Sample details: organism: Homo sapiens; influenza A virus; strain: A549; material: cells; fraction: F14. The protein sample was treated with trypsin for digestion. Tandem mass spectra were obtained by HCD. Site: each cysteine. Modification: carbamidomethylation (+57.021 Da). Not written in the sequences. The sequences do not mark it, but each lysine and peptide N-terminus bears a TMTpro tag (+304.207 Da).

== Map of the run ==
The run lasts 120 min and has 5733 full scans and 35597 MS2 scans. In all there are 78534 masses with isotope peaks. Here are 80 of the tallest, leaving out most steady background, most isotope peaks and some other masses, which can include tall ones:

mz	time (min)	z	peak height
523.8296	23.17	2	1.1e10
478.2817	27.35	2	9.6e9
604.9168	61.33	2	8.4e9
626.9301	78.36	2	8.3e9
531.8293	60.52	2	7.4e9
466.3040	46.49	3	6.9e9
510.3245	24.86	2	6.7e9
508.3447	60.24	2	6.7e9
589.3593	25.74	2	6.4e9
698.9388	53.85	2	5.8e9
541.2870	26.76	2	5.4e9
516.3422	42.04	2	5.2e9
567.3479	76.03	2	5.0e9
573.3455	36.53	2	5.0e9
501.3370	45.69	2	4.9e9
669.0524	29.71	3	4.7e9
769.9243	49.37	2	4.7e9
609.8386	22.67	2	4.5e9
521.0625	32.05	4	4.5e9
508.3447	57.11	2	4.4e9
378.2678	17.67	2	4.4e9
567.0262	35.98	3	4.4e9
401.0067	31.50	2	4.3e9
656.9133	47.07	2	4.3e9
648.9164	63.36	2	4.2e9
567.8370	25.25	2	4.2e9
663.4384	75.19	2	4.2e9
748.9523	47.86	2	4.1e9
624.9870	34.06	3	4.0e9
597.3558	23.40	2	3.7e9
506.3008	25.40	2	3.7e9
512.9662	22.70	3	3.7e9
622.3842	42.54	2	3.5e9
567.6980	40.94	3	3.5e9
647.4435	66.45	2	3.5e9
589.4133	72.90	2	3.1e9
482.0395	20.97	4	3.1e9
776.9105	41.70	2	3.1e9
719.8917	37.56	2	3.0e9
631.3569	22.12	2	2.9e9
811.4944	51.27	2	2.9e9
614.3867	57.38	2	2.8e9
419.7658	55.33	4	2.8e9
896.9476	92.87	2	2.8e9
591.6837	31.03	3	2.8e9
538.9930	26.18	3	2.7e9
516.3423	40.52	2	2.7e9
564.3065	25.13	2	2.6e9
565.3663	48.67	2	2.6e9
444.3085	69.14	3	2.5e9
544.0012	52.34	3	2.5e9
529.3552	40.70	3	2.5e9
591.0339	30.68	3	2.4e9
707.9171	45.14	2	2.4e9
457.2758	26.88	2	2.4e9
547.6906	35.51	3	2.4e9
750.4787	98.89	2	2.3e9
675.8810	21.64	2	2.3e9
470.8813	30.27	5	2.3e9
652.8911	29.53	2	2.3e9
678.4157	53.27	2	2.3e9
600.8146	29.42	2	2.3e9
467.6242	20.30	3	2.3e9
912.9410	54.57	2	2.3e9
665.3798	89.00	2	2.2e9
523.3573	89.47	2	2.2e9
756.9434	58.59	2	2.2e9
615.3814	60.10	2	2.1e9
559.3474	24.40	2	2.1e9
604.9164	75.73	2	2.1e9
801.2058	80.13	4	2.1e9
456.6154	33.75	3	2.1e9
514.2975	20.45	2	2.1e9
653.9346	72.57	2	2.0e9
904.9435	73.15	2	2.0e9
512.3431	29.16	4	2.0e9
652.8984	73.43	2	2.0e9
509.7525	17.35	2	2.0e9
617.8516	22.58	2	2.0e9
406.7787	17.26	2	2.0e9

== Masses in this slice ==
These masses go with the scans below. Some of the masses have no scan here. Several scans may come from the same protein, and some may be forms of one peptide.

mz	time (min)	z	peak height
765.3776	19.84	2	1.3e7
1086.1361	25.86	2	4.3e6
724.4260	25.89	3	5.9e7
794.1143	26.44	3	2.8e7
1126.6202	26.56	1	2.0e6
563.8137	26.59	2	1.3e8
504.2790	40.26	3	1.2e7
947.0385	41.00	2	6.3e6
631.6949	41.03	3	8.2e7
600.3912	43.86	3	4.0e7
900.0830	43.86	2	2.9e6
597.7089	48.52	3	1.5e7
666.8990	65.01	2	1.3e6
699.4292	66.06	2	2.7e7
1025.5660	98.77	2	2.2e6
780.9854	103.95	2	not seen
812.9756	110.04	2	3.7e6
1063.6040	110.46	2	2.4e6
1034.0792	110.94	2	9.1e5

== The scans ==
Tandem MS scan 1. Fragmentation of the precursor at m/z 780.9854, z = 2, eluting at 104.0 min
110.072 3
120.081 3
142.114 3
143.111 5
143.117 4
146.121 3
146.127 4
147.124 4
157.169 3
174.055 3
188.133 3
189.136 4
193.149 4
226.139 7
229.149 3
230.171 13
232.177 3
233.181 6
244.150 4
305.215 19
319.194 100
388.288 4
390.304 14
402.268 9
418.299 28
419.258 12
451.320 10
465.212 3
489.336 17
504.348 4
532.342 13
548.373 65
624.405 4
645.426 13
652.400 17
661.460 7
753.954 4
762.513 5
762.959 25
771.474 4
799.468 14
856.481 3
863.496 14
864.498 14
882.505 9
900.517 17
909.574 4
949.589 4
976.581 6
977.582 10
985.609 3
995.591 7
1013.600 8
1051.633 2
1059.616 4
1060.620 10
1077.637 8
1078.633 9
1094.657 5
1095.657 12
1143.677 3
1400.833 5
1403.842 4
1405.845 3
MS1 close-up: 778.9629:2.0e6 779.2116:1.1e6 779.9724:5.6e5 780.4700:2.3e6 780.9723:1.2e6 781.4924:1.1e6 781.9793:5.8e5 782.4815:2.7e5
Suggested sequence: IAYFTLPK
Estimated probability: 0.99
Fragment matches:
- 451.320: y1
- 548.373: y2
- 661.460: y3
- 762.513: y4
- 909.574: y5
- 1143.677: y7
- 418.299: b1
- 489.336: b2
- 652.400: b3
- 799.468: b4
- 900.517: b5
- 1013.600: b6
- 882.505: b5-H2O
- 995.591: b6-H2O
- 390.304: a1
- 624.405: a3
- 771.474: a4
- 985.609: a6
- 120.081: imm F
- 305.215: cleaved tag

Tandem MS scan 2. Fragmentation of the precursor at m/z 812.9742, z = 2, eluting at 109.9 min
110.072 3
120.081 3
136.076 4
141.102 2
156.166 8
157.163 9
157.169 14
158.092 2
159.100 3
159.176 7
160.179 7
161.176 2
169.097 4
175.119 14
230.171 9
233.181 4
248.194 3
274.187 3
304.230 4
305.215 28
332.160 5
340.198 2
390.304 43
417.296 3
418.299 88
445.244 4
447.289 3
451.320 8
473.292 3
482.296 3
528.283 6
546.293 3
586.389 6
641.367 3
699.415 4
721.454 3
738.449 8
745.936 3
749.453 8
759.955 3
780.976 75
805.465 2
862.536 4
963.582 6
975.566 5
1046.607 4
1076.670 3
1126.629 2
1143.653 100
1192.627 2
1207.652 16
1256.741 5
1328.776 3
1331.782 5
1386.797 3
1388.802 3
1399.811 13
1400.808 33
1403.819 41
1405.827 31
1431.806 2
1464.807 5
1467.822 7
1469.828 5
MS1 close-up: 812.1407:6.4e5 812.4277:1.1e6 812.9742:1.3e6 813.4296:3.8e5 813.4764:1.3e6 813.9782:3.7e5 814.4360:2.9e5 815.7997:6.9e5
Suggested sequence: LPAYLTIQM[+15.9949]VR
Estimated probability: 0.99
Fragment matches:
- 175.119: y1
- 274.187: y2
- 1207.652: y10
- 418.299: b1
- 586.389: b3
- 749.453: b4
- 862.536: b5
- 963.582: b6
- 1076.670: b7
- 158.092: y1-NH3
- 699.415: y6-CH4SO
- 975.566: y8-CH4SO
- 1046.607: y9-CH4SO
- 1143.653: y10-CH4SO
- 390.304: a1
- 721.454: a4
- 780.976: p-CH4SO^2+
- 332.160: int(PAY)
- 445.244: int(PAYL)
- 546.293: int(PAYLT)
- 136.076: imm Y
- 305.215: cleaved tag

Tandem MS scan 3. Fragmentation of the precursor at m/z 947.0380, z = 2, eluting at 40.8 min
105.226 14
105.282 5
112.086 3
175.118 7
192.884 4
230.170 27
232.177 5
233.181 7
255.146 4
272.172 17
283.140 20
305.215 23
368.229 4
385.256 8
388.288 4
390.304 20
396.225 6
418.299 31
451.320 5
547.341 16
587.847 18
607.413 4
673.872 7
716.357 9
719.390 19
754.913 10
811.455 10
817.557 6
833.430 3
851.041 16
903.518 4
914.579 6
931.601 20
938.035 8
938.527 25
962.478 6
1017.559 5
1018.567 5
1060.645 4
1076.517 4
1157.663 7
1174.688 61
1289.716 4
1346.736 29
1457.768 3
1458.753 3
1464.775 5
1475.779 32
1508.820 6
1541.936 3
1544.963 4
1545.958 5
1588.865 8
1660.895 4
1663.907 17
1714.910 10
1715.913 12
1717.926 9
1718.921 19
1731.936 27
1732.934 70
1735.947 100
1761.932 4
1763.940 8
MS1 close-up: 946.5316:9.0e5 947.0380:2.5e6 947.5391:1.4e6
Suggested sequence: IEGDNENKLPR
Estimated probability: 0.99
Fragment matches:
- 175.118: y1
- 272.172: y2
- 385.256: y3
- 817.557: y4
- 931.601: y5
- 1060.645: y6
- 1174.688: y7
- 587.847: y7^2+
- 1289.716: y8
- 1346.736: y9
- 673.872: y9^2+
- 1475.779: y10
- 418.299: b1
- 547.341: b2
- 719.390: b4
- 833.430: b5
- 962.478: b6
- 1076.517: b7
- 1508.820: b8
- 754.913: b8^2+
- 811.455: b9^2+
- 255.146: y2-NH3
- 368.229: y3-NH3
- 914.579: y5-NH3
- 1157.663: y7-NH3
- 1457.768: y10-H2O
- 1458.753: y10-NH3
- 390.304: a1
- 938.035: p-H2O^2+
- 938.527: p-NH3^2+
- 112.086: imm R-NH3
- 305.215: cleaved tag

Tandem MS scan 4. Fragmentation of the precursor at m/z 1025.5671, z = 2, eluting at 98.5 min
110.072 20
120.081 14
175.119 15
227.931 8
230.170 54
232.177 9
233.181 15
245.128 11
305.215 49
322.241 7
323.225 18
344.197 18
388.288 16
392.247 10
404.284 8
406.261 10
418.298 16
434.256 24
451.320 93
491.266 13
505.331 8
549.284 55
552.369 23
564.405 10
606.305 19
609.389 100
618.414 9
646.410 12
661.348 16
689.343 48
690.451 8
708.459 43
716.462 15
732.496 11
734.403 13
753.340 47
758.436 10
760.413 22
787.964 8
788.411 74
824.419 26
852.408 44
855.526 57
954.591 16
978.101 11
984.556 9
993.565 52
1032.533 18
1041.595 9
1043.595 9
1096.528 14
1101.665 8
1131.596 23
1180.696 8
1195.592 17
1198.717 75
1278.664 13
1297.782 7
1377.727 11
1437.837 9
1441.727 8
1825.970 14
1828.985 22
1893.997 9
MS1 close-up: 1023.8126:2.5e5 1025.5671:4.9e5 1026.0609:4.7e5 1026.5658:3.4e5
Suggested sequence: EDGM[+15.9949]VPFVFVGTK
Estimated probability: 0.99
Fragment matches:
- 451.320: y1
- 552.369: y2
- 609.389: y3
- 708.459: y4
- 855.526: y5
- 954.591: y6
- 1101.665: y7
- 1198.717: y8
- 1297.782: y9
- 434.256: b1
- 549.284: b2
- 606.305: b3
- 753.340: b4
- 852.408: b5
- 1096.528: b7
- 1195.592: b8
- 1441.727: b10
- 690.451: y4-H2O
- 1180.696: y8-H2O
- 1437.837: y11-CH4SO
- 689.343: b4-CH4SO
- 788.411: b5-CH4SO
- 1032.533: b7-CH4SO
- 1131.596: b8-CH4SO
- 1278.664: b9-CH4SO
- 406.261: a1
- 824.419: a5
- 993.565: p-CH4SO^2+
- 245.128: int(PF)
- 344.197: int(VPF)
- 491.266: int(PFVF)
- 120.081: imm F
- 305.215: cleaved tag

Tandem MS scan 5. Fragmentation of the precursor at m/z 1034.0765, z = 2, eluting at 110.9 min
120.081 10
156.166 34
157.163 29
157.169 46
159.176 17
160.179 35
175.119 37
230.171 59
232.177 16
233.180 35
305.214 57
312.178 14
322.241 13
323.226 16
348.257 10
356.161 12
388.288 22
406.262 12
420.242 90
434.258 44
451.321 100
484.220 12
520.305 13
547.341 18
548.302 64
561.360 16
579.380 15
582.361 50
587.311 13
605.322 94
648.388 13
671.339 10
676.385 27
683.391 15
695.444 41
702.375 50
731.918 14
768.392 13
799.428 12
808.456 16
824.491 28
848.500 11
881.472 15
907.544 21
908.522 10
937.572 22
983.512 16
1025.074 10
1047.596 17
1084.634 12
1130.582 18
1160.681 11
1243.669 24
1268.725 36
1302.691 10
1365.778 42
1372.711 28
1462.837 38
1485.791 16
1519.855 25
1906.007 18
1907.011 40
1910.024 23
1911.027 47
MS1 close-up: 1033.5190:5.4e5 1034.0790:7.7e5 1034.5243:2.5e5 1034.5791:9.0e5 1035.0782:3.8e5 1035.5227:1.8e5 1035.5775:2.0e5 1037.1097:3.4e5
Suggested sequence: DQGPPPSFLELMK
Estimated probability: 0.99
Fragment matches:
- 451.321: y1
- 582.361: y2
- 695.444: y3
- 824.491: y4
- 937.572: y5
- 1084.634: y6
- 1268.725: y8
- 1365.778: y9
- 683.391: y9^2+
- 1462.837: y10
- 731.918: y10^2+
- 1519.855: y11
- 420.242: b1
- 548.302: b2
- 605.322: b3
- 702.375: b4
- 799.428: b5
- 983.512: b7
- 1130.582: b8
- 1243.669: b9
- 1372.711: b10
- 1485.791: b11
- 587.311: b3-H2O
- 520.305: a2
- 1025.074: p-H2O^2+
- 671.339: int(PPSFLE)
- 120.081: imm F
- 305.214: cleaved tag

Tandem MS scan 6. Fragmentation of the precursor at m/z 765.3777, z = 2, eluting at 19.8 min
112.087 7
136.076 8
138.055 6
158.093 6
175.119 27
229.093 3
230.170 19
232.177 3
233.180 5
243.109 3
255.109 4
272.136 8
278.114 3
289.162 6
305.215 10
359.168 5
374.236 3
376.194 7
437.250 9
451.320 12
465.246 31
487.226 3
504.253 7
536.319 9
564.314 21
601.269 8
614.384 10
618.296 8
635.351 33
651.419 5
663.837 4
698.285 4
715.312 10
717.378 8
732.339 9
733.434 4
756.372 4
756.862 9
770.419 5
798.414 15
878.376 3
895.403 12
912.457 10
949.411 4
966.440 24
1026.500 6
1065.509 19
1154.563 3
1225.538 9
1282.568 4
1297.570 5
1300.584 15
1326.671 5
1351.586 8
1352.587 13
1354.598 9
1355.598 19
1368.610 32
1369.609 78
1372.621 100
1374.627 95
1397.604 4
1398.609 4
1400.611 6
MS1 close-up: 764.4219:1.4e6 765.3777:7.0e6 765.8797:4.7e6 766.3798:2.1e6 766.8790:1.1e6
Suggested sequence: CVAYNNQSNR
Estimated probability: 0.99
Fragment matches:
- 175.119: y1
- 289.162: y2
- 376.194: y3
- 504.253: y4
- 618.296: y5
- 732.339: y6
- 895.403: y7
- 966.440: y8
- 1065.509: y9
- 465.246: b1
- 564.314: b2
- 635.351: b3
- 798.414: b4
- 912.457: b5
- 1026.500: b6
- 1154.563: b7
- 158.093: y1-NH3
- 272.136: y2-NH3
- 359.168: y3-NH3
- 487.226: y4-NH3
- 601.269: y5-NH3
- 715.312: y6-NH3
- 878.376: y7-NH3
- 949.411: y8-NH3
- 437.250: a1
- 536.319: a2
- 770.419: a4
- 756.372: p-H2O^2+
- 756.862: p-NH3^2+
- 112.087: imm R-NH3
- 136.076: imm Y
- 305.215: cleaved tag

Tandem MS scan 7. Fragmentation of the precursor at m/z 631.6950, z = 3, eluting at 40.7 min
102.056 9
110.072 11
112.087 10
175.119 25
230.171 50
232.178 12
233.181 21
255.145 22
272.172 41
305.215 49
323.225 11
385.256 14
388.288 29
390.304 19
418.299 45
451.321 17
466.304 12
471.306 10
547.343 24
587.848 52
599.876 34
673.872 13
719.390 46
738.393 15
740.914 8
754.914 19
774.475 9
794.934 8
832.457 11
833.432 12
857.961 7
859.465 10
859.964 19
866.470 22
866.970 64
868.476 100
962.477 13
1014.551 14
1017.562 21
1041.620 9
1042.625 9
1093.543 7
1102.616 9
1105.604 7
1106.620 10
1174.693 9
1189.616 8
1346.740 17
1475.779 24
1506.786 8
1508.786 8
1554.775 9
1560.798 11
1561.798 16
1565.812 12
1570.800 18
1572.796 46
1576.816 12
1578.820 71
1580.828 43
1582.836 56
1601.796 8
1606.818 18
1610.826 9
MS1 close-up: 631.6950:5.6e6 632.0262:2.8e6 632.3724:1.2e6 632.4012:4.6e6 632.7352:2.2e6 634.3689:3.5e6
The same neutral mass as scan 3, at another charge and at about the same time. The peaks in common include that scan's y1, y2, y3, y7, y7^2+, y9, y9^2+ and y10.
Suggested sequence: IEGDNENKLPR
Estimated probability: 0.99
Fragment matches:
- 175.119: y1
- 272.172: y2
- 385.256: y3
- 466.304: y5^2+
- 1174.693: y7
- 587.848: y7^2+
- 1346.740: y9
- 673.872: y9^2+
- 1475.779: y10
- 738.393: y10^2+
- 418.299: b1
- 547.343: b2
- 719.390: b4
- 833.432: b5
- 962.477: b6
- 754.914: b8^2+
- 255.145: y2-NH3
- 1042.625: y6-H2O
- 390.304: a1
- 102.056: imm E
- 112.087: imm R-NH3
- 305.215: cleaved tag

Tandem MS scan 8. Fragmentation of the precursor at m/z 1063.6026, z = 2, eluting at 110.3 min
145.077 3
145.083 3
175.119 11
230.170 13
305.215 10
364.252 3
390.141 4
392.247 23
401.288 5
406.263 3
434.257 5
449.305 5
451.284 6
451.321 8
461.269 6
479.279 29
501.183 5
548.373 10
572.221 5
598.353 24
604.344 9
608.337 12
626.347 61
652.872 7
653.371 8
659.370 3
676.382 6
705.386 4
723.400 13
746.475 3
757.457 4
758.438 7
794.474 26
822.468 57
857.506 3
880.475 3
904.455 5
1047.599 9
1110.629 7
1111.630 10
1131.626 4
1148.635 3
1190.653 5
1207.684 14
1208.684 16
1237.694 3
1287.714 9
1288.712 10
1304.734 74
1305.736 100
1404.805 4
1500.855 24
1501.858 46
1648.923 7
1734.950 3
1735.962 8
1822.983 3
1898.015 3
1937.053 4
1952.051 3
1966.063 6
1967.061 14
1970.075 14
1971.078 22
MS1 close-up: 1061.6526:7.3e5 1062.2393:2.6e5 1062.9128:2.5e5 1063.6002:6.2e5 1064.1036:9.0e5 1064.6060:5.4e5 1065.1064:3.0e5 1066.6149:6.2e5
Suggested sequence: SSFPVPPPGAQGVAELLR
Estimated probability: 0.99
Fragment matches:
- 175.119: y1
- 401.288: y3
- 757.457: y7
- 1110.629: y11
- 1207.684: y12
- 604.344: y12^2+
- 1304.734: y13
- 652.872: y13^2+
- 1500.855: y15
- 1734.950: y17
- 392.247: b1
- 479.279: b2
- 626.347: b3
- 723.400: b4
- 822.468: b5
- 1190.653: y12-NH3
- 1287.714: y13-NH3
- 461.269: b2-H2O
- 608.337: b3-H2O
- 705.386: b4-H2O
- 364.252: a1
- 451.284: a2
- 598.353: a3
- 794.474: a5
- 305.215: cleaved tag
- 653.371: y13^2+ M+1
- 1111.630: y11 M+1
- 1208.684: y12 M+1
- 1288.712: y13-NH3 M+1
- 1305.736: y13 M+1

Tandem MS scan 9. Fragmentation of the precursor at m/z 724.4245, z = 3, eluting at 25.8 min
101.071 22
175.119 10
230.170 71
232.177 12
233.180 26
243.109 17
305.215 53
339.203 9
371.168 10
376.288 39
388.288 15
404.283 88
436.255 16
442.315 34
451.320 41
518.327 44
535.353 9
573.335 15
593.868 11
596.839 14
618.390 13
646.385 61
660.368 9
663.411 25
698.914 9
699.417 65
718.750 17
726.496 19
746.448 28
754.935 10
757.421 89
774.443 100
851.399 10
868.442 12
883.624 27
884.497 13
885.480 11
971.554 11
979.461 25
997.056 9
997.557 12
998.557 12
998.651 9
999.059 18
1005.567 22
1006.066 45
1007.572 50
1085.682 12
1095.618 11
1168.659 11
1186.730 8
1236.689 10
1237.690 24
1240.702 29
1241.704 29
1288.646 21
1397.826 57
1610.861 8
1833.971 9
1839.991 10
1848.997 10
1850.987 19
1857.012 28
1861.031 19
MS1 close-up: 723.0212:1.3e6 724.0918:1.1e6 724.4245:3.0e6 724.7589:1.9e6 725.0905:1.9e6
Suggested sequence: VNQQPNTSDKK
Estimated probability: 0.99
Fragment matches:
- 451.320: y1
- 883.624: y2
- 442.315: y2^2+
- 998.651: y3
- 1085.682: y4
- 1186.730: y5
- 593.868: y5^2+
- 1397.826: y7
- 699.417: y7^2+
- 884.497: y10^2+
- 404.283: b1
- 518.327: b2
- 646.385: b3
- 774.443: b4
- 1288.646: b9
- 754.935: y8-NH3^2+
- 757.421: b4-NH3
- 376.288: a1
- 618.390: a3
- 746.448: a4
- 718.750: p-NH3^3+
- 243.109: int(NQ)
- 371.168: int(NQQ)
- 101.071: imm Q
- 305.215: cleaved tag

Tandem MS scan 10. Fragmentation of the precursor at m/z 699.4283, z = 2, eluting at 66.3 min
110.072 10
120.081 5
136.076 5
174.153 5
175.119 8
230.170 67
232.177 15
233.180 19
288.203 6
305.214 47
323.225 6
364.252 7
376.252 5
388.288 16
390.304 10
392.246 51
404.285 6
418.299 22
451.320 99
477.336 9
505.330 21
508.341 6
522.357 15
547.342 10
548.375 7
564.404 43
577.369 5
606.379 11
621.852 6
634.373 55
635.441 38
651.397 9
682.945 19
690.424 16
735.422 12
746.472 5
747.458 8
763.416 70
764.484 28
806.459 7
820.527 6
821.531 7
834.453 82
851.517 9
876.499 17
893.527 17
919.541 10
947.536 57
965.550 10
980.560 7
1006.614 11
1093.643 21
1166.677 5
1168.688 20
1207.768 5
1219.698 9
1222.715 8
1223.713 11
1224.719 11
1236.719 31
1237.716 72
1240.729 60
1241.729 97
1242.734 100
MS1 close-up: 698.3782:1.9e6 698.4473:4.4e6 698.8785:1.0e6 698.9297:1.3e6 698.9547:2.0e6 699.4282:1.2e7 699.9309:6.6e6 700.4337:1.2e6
Suggested sequence: SLEEALK
Estimated probability: 0.90
Fragment matches:
- 451.320: y1
- 564.404: y2
- 635.441: y3
- 764.484: y4
- 893.527: y5
- 1006.614: y6
- 392.246: b1
- 505.330: b2
- 634.373: b3
- 763.416: b4
- 834.453: b5
- 947.536: b6
- 746.472: y4-H2O
- 747.458: y4-NH3
- 876.499: y5-NH3
- 364.252: a1
- 477.336: a2
- 606.379: a3
- 735.422: a4
- 806.459: a5
- 919.541: a6
- 690.424: p-H2O^2+
- 305.214: cleaved tag

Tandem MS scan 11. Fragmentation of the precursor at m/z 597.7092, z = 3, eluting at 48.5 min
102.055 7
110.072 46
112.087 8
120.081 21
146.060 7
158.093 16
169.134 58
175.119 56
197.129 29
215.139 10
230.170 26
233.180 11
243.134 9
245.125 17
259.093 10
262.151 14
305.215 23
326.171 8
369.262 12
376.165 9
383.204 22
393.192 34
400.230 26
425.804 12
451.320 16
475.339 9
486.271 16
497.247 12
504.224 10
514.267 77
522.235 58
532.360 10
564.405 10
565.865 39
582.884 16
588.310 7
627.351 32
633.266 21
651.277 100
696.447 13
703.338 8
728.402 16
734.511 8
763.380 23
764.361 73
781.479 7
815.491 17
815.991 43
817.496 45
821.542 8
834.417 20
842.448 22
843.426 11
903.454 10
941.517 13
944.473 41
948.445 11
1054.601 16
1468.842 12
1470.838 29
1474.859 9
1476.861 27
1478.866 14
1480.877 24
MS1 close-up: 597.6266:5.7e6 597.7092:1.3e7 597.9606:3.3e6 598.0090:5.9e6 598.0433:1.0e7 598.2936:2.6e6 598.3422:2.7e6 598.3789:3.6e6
Suggested sequence: KLVNTINPGAR
Estimated probability: 0.99
Fragment matches:
- 175.119: y1
- 400.230: y4
- 627.351: y6
- 728.402: y7
- 842.448: y8
- 941.517: y9
- 1054.601: y10
- 369.262: b1^2+
- 425.804: b2^2+
- 475.339: b3^2+
- 532.360: b4^2+
- 582.884: b5^2+
- 696.447: b7^2+
- 158.093: y1-NH3
- 383.204: y4-NH3
- 497.247: y5-NH3
- 112.087: imm R-NH3
- 305.215: cleaved tag

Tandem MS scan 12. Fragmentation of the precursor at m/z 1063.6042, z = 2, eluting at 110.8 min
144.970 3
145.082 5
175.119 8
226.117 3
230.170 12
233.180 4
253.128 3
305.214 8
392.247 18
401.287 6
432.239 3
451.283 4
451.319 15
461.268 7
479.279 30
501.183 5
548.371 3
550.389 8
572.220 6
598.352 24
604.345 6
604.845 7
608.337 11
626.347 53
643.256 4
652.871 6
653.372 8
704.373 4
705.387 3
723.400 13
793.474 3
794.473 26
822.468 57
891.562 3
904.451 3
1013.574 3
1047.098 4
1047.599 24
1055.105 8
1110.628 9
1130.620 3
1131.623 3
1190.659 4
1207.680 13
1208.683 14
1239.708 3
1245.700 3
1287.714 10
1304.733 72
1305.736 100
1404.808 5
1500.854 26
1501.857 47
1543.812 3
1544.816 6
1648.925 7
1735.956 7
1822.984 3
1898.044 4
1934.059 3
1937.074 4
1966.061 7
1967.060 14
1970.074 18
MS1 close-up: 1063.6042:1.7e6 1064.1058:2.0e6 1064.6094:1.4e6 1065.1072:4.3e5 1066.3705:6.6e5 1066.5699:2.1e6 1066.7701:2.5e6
Same precursor as scan 8. Recurring here: scan 8's y1, y3, y11, y12, y12^2+, y13, y13^2+ and y15.
Suggested sequence: SSFPVPPPGAQGVAELLR
Estimated probability: 0.99
Fragment matches:
- 175.119: y1
- 401.287: y3
- 1013.574: y10
- 1110.628: y11
- 1207.680: y12
- 604.345: y12^2+
- 1304.733: y13
- 652.871: y13^2+
- 1500.854: y15
- 392.247: b1
- 479.279: b2
- 626.347: b3
- 723.400: b4
- 822.468: b5
- 1190.659: y12-NH3
- 1287.714: y13-NH3
- 461.268: b2-H2O
- 608.337: b3-H2O
- 705.387: b4-H2O
- 1934.059: b17-H2O
- 451.283: a2
- 598.352: a3
- 794.473: a5
- 226.117: int(PGA)
- 305.214: cleaved tag
- 604.845: y12^2+ M+1
- 653.372: y13^2+ M+1
- 1208.683: y12 M+1
- 1305.736: y13 M+1

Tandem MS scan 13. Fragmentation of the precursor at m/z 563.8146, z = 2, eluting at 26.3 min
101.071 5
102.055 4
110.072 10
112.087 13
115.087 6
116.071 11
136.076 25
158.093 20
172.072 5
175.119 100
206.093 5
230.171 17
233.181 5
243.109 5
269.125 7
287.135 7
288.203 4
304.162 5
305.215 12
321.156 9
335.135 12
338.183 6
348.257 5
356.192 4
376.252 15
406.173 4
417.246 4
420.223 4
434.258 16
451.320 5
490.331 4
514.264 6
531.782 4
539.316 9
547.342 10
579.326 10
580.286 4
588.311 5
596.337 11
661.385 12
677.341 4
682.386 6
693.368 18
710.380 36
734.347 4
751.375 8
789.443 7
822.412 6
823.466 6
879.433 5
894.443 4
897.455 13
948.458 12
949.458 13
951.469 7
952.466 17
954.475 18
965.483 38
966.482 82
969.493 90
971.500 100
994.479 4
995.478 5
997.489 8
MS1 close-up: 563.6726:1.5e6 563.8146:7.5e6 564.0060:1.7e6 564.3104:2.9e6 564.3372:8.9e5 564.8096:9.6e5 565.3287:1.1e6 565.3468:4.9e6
Suggested sequence: AYGNIER
Estimated probability: 0.99
Fragment matches:
- 175.119: y1
- 304.162: y2
- 417.246: y3
- 588.311: y5
- 751.375: y6
- 376.252: b1
- 539.316: b2
- 596.337: b3
- 710.380: b4
- 823.466: b5
- 158.093: y1-NH3
- 287.135: y2-NH3
- 514.264: y4-NH3
- 734.347: y6-NH3
- 348.257: a1
- 682.386: a4
- 335.135: int(YGN)
- 102.055: imm E
- 112.087: imm R-NH3
- 136.076: imm Y
- 305.215: cleaved tag

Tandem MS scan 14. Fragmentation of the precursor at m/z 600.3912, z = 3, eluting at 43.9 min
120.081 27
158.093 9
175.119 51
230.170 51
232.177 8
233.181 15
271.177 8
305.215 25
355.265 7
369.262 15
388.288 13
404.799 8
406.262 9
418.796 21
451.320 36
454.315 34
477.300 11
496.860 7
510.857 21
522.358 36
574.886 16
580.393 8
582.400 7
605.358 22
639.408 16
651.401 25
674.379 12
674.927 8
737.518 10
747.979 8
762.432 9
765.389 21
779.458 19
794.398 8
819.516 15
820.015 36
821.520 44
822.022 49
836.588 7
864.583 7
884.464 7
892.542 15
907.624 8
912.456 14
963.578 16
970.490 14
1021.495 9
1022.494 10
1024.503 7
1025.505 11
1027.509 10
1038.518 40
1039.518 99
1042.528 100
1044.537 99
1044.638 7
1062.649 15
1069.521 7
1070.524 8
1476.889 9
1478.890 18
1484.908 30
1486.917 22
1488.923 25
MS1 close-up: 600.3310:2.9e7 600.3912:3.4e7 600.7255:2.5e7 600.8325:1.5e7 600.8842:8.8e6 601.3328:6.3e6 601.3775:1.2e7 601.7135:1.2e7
Suggested sequence: KVALQEAK
Estimated probability: 0.99
Fragment matches:
- 451.320: y1
- 522.358: y2
- 651.401: y3
- 779.458: y4
- 892.542: y5
- 963.578: y6
- 1062.649: y7
- 737.518: b1
- 369.262: b1^2+
- 836.588: b2
- 418.796: b2^2+
- 907.624: b3
- 454.315: b3^2+
- 510.857: b4^2+
- 574.886: b5^2+
- 639.408: b6^2+
- 674.927: b7^2+
- 762.432: y4-NH3
- 1044.638: y7-H2O
- 305.215: cleaved tag
Probably mixed in: TAQCFLR, charge 2, m/z 600.33; its peaks: y1 175.119, b2 477.300, b3 605.358, b4 765.389, y6 794.398, b5 912.456

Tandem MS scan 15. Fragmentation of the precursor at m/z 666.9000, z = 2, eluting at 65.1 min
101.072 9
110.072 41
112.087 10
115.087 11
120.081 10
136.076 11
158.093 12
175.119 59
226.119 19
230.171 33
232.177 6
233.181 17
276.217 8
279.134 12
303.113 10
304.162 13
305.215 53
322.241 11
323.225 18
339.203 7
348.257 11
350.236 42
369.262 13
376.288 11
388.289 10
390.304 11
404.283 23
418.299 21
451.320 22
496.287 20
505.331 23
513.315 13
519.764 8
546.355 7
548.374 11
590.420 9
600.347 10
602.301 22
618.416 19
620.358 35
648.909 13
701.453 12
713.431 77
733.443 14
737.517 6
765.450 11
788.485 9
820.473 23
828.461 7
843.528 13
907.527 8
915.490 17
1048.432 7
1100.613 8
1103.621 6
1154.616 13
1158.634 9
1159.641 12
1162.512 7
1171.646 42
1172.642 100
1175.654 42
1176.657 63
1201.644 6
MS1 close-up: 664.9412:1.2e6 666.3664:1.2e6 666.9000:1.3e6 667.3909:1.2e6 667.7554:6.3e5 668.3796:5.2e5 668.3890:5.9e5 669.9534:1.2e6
Suggested sequence: LSDISPQLR
Estimated probability: 0.80
Fragment matches:
- 175.119: y1
- 513.315: y4
- 600.347: y5
- 713.431: y6
- 828.461: y7
- 915.490: y8
- 418.299: b1
- 505.331: b2
- 620.358: b3
- 733.443: b4
- 820.473: b5
- 158.093: y1-NH3
- 496.287: y4-NH3
- 390.304: a1
- 339.203: int(PQL)
- 101.072: imm Q
- 112.087: imm R-NH3
- 305.215: cleaved tag

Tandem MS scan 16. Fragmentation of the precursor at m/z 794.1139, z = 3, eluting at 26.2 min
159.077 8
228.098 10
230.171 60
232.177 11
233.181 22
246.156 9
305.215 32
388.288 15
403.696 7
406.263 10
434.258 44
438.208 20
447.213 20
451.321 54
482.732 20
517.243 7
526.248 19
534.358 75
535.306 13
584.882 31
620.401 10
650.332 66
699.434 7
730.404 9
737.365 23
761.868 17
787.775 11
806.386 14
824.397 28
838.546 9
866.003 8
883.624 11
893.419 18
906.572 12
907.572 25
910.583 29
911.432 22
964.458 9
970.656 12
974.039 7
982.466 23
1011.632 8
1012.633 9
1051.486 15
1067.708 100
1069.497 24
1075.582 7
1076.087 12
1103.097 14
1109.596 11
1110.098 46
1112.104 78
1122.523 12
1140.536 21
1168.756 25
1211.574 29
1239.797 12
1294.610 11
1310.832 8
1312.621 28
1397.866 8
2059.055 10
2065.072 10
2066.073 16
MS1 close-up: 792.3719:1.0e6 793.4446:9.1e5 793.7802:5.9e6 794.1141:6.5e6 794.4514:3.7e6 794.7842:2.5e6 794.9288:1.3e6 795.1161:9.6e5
Suggested sequence: ETDSSSASAATPSKK isolated at M+1
Estimated probability: 0.99
Fragment matches:
- 451.321: y1
- 883.624: y2
- 970.656: y3
- 1067.708: y4
- 534.358: y4^2+
- 1168.756: y5
- 584.882: y5^2+
- 1239.797: y6
- 620.401: y6^2+
- 1310.832: y7
- 1397.866: y8
- 699.434: y8^2+
- 434.258: b1
- 535.306: b2
- 650.332: b3
- 737.365: b4
- 824.397: b5
- 911.432: b6
- 982.466: b7
- 1069.497: b8
- 1140.536: b9
- 1211.574: b10
- 1312.621: b11
- 806.386: b5-H2O
- 893.419: b6-H2O
- 964.458: b7-H2O
- 1051.486: b8-H2O
- 1122.523: b9-H2O
- 1294.610: b11-H2O
- 406.263: a1
- 787.775: p-H2O^3+
- 159.077: int(SA)
- 305.215: cleaved tag

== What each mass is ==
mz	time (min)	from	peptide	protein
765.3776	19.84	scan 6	CVAYNNQSNR	UTP4
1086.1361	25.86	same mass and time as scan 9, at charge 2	VNQQPNTSDKK	USP14
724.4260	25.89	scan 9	VNQQPNTSDKK	USP14
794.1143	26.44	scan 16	ETDSSSASAATPSKK isolated at M+1	USP14
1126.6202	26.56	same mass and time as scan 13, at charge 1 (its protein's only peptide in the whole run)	AYGNIER	RAVER2 (rests on one peptide)
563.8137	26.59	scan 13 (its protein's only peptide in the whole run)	AYGNIER	RAVER2 (rests on one peptide)
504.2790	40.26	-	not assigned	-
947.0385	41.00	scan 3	IEGDNENKLPR	FXR1
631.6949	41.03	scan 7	IEGDNENKLPR	FXR1
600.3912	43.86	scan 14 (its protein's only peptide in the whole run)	KVALQEAK	CCNL1 (rests on one peptide)
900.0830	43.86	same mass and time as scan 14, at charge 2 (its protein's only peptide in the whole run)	KVALQEAK	CCNL1 (rests on one peptide)
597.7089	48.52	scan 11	KLVNTINPGAR	UPF1
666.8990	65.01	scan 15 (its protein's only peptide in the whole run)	LSDISPQLR (uncertain)	SLC35F3, if the peptide is right (rests on one peptide)
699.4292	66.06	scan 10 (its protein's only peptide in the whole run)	SLEEALK	TMEM214 (rests on one peptide)
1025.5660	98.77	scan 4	EDGM[+15.9949]VPFVFVGTK	FXR1
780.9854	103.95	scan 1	IAYFTLPK	UPF1
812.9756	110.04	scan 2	LPAYLTIQM[+15.9949]VR	USP14
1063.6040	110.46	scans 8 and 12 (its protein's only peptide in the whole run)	SSFPVPPPGAQGVAELLR	MCAT (rests on one peptide)
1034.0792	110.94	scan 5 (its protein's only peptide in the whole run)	DQGPPPSFLELMK	PNMA2 (rests on one peptide)

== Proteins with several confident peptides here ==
- Scans 1 and 11: 2 peptides of Regulator of nonsense transcripts 1 (UPF1, Q92900). These scans cover residues 342-349 and 929-939 of its 1129 residues.
- Scans 2, 9 and 16: 3 peptides of Ubiquitin carboxyl-terminal hydrolase 14 (USP14, P54578). These scans cover residues 225-239, 320-330 and 382-392 of its 494 residues.
- Scans 3, 4 and 7: 2 peptides of RNA-binding protein FXR1 (FXR1, P51114). These scans cover residues 318-341 of its 621 residues.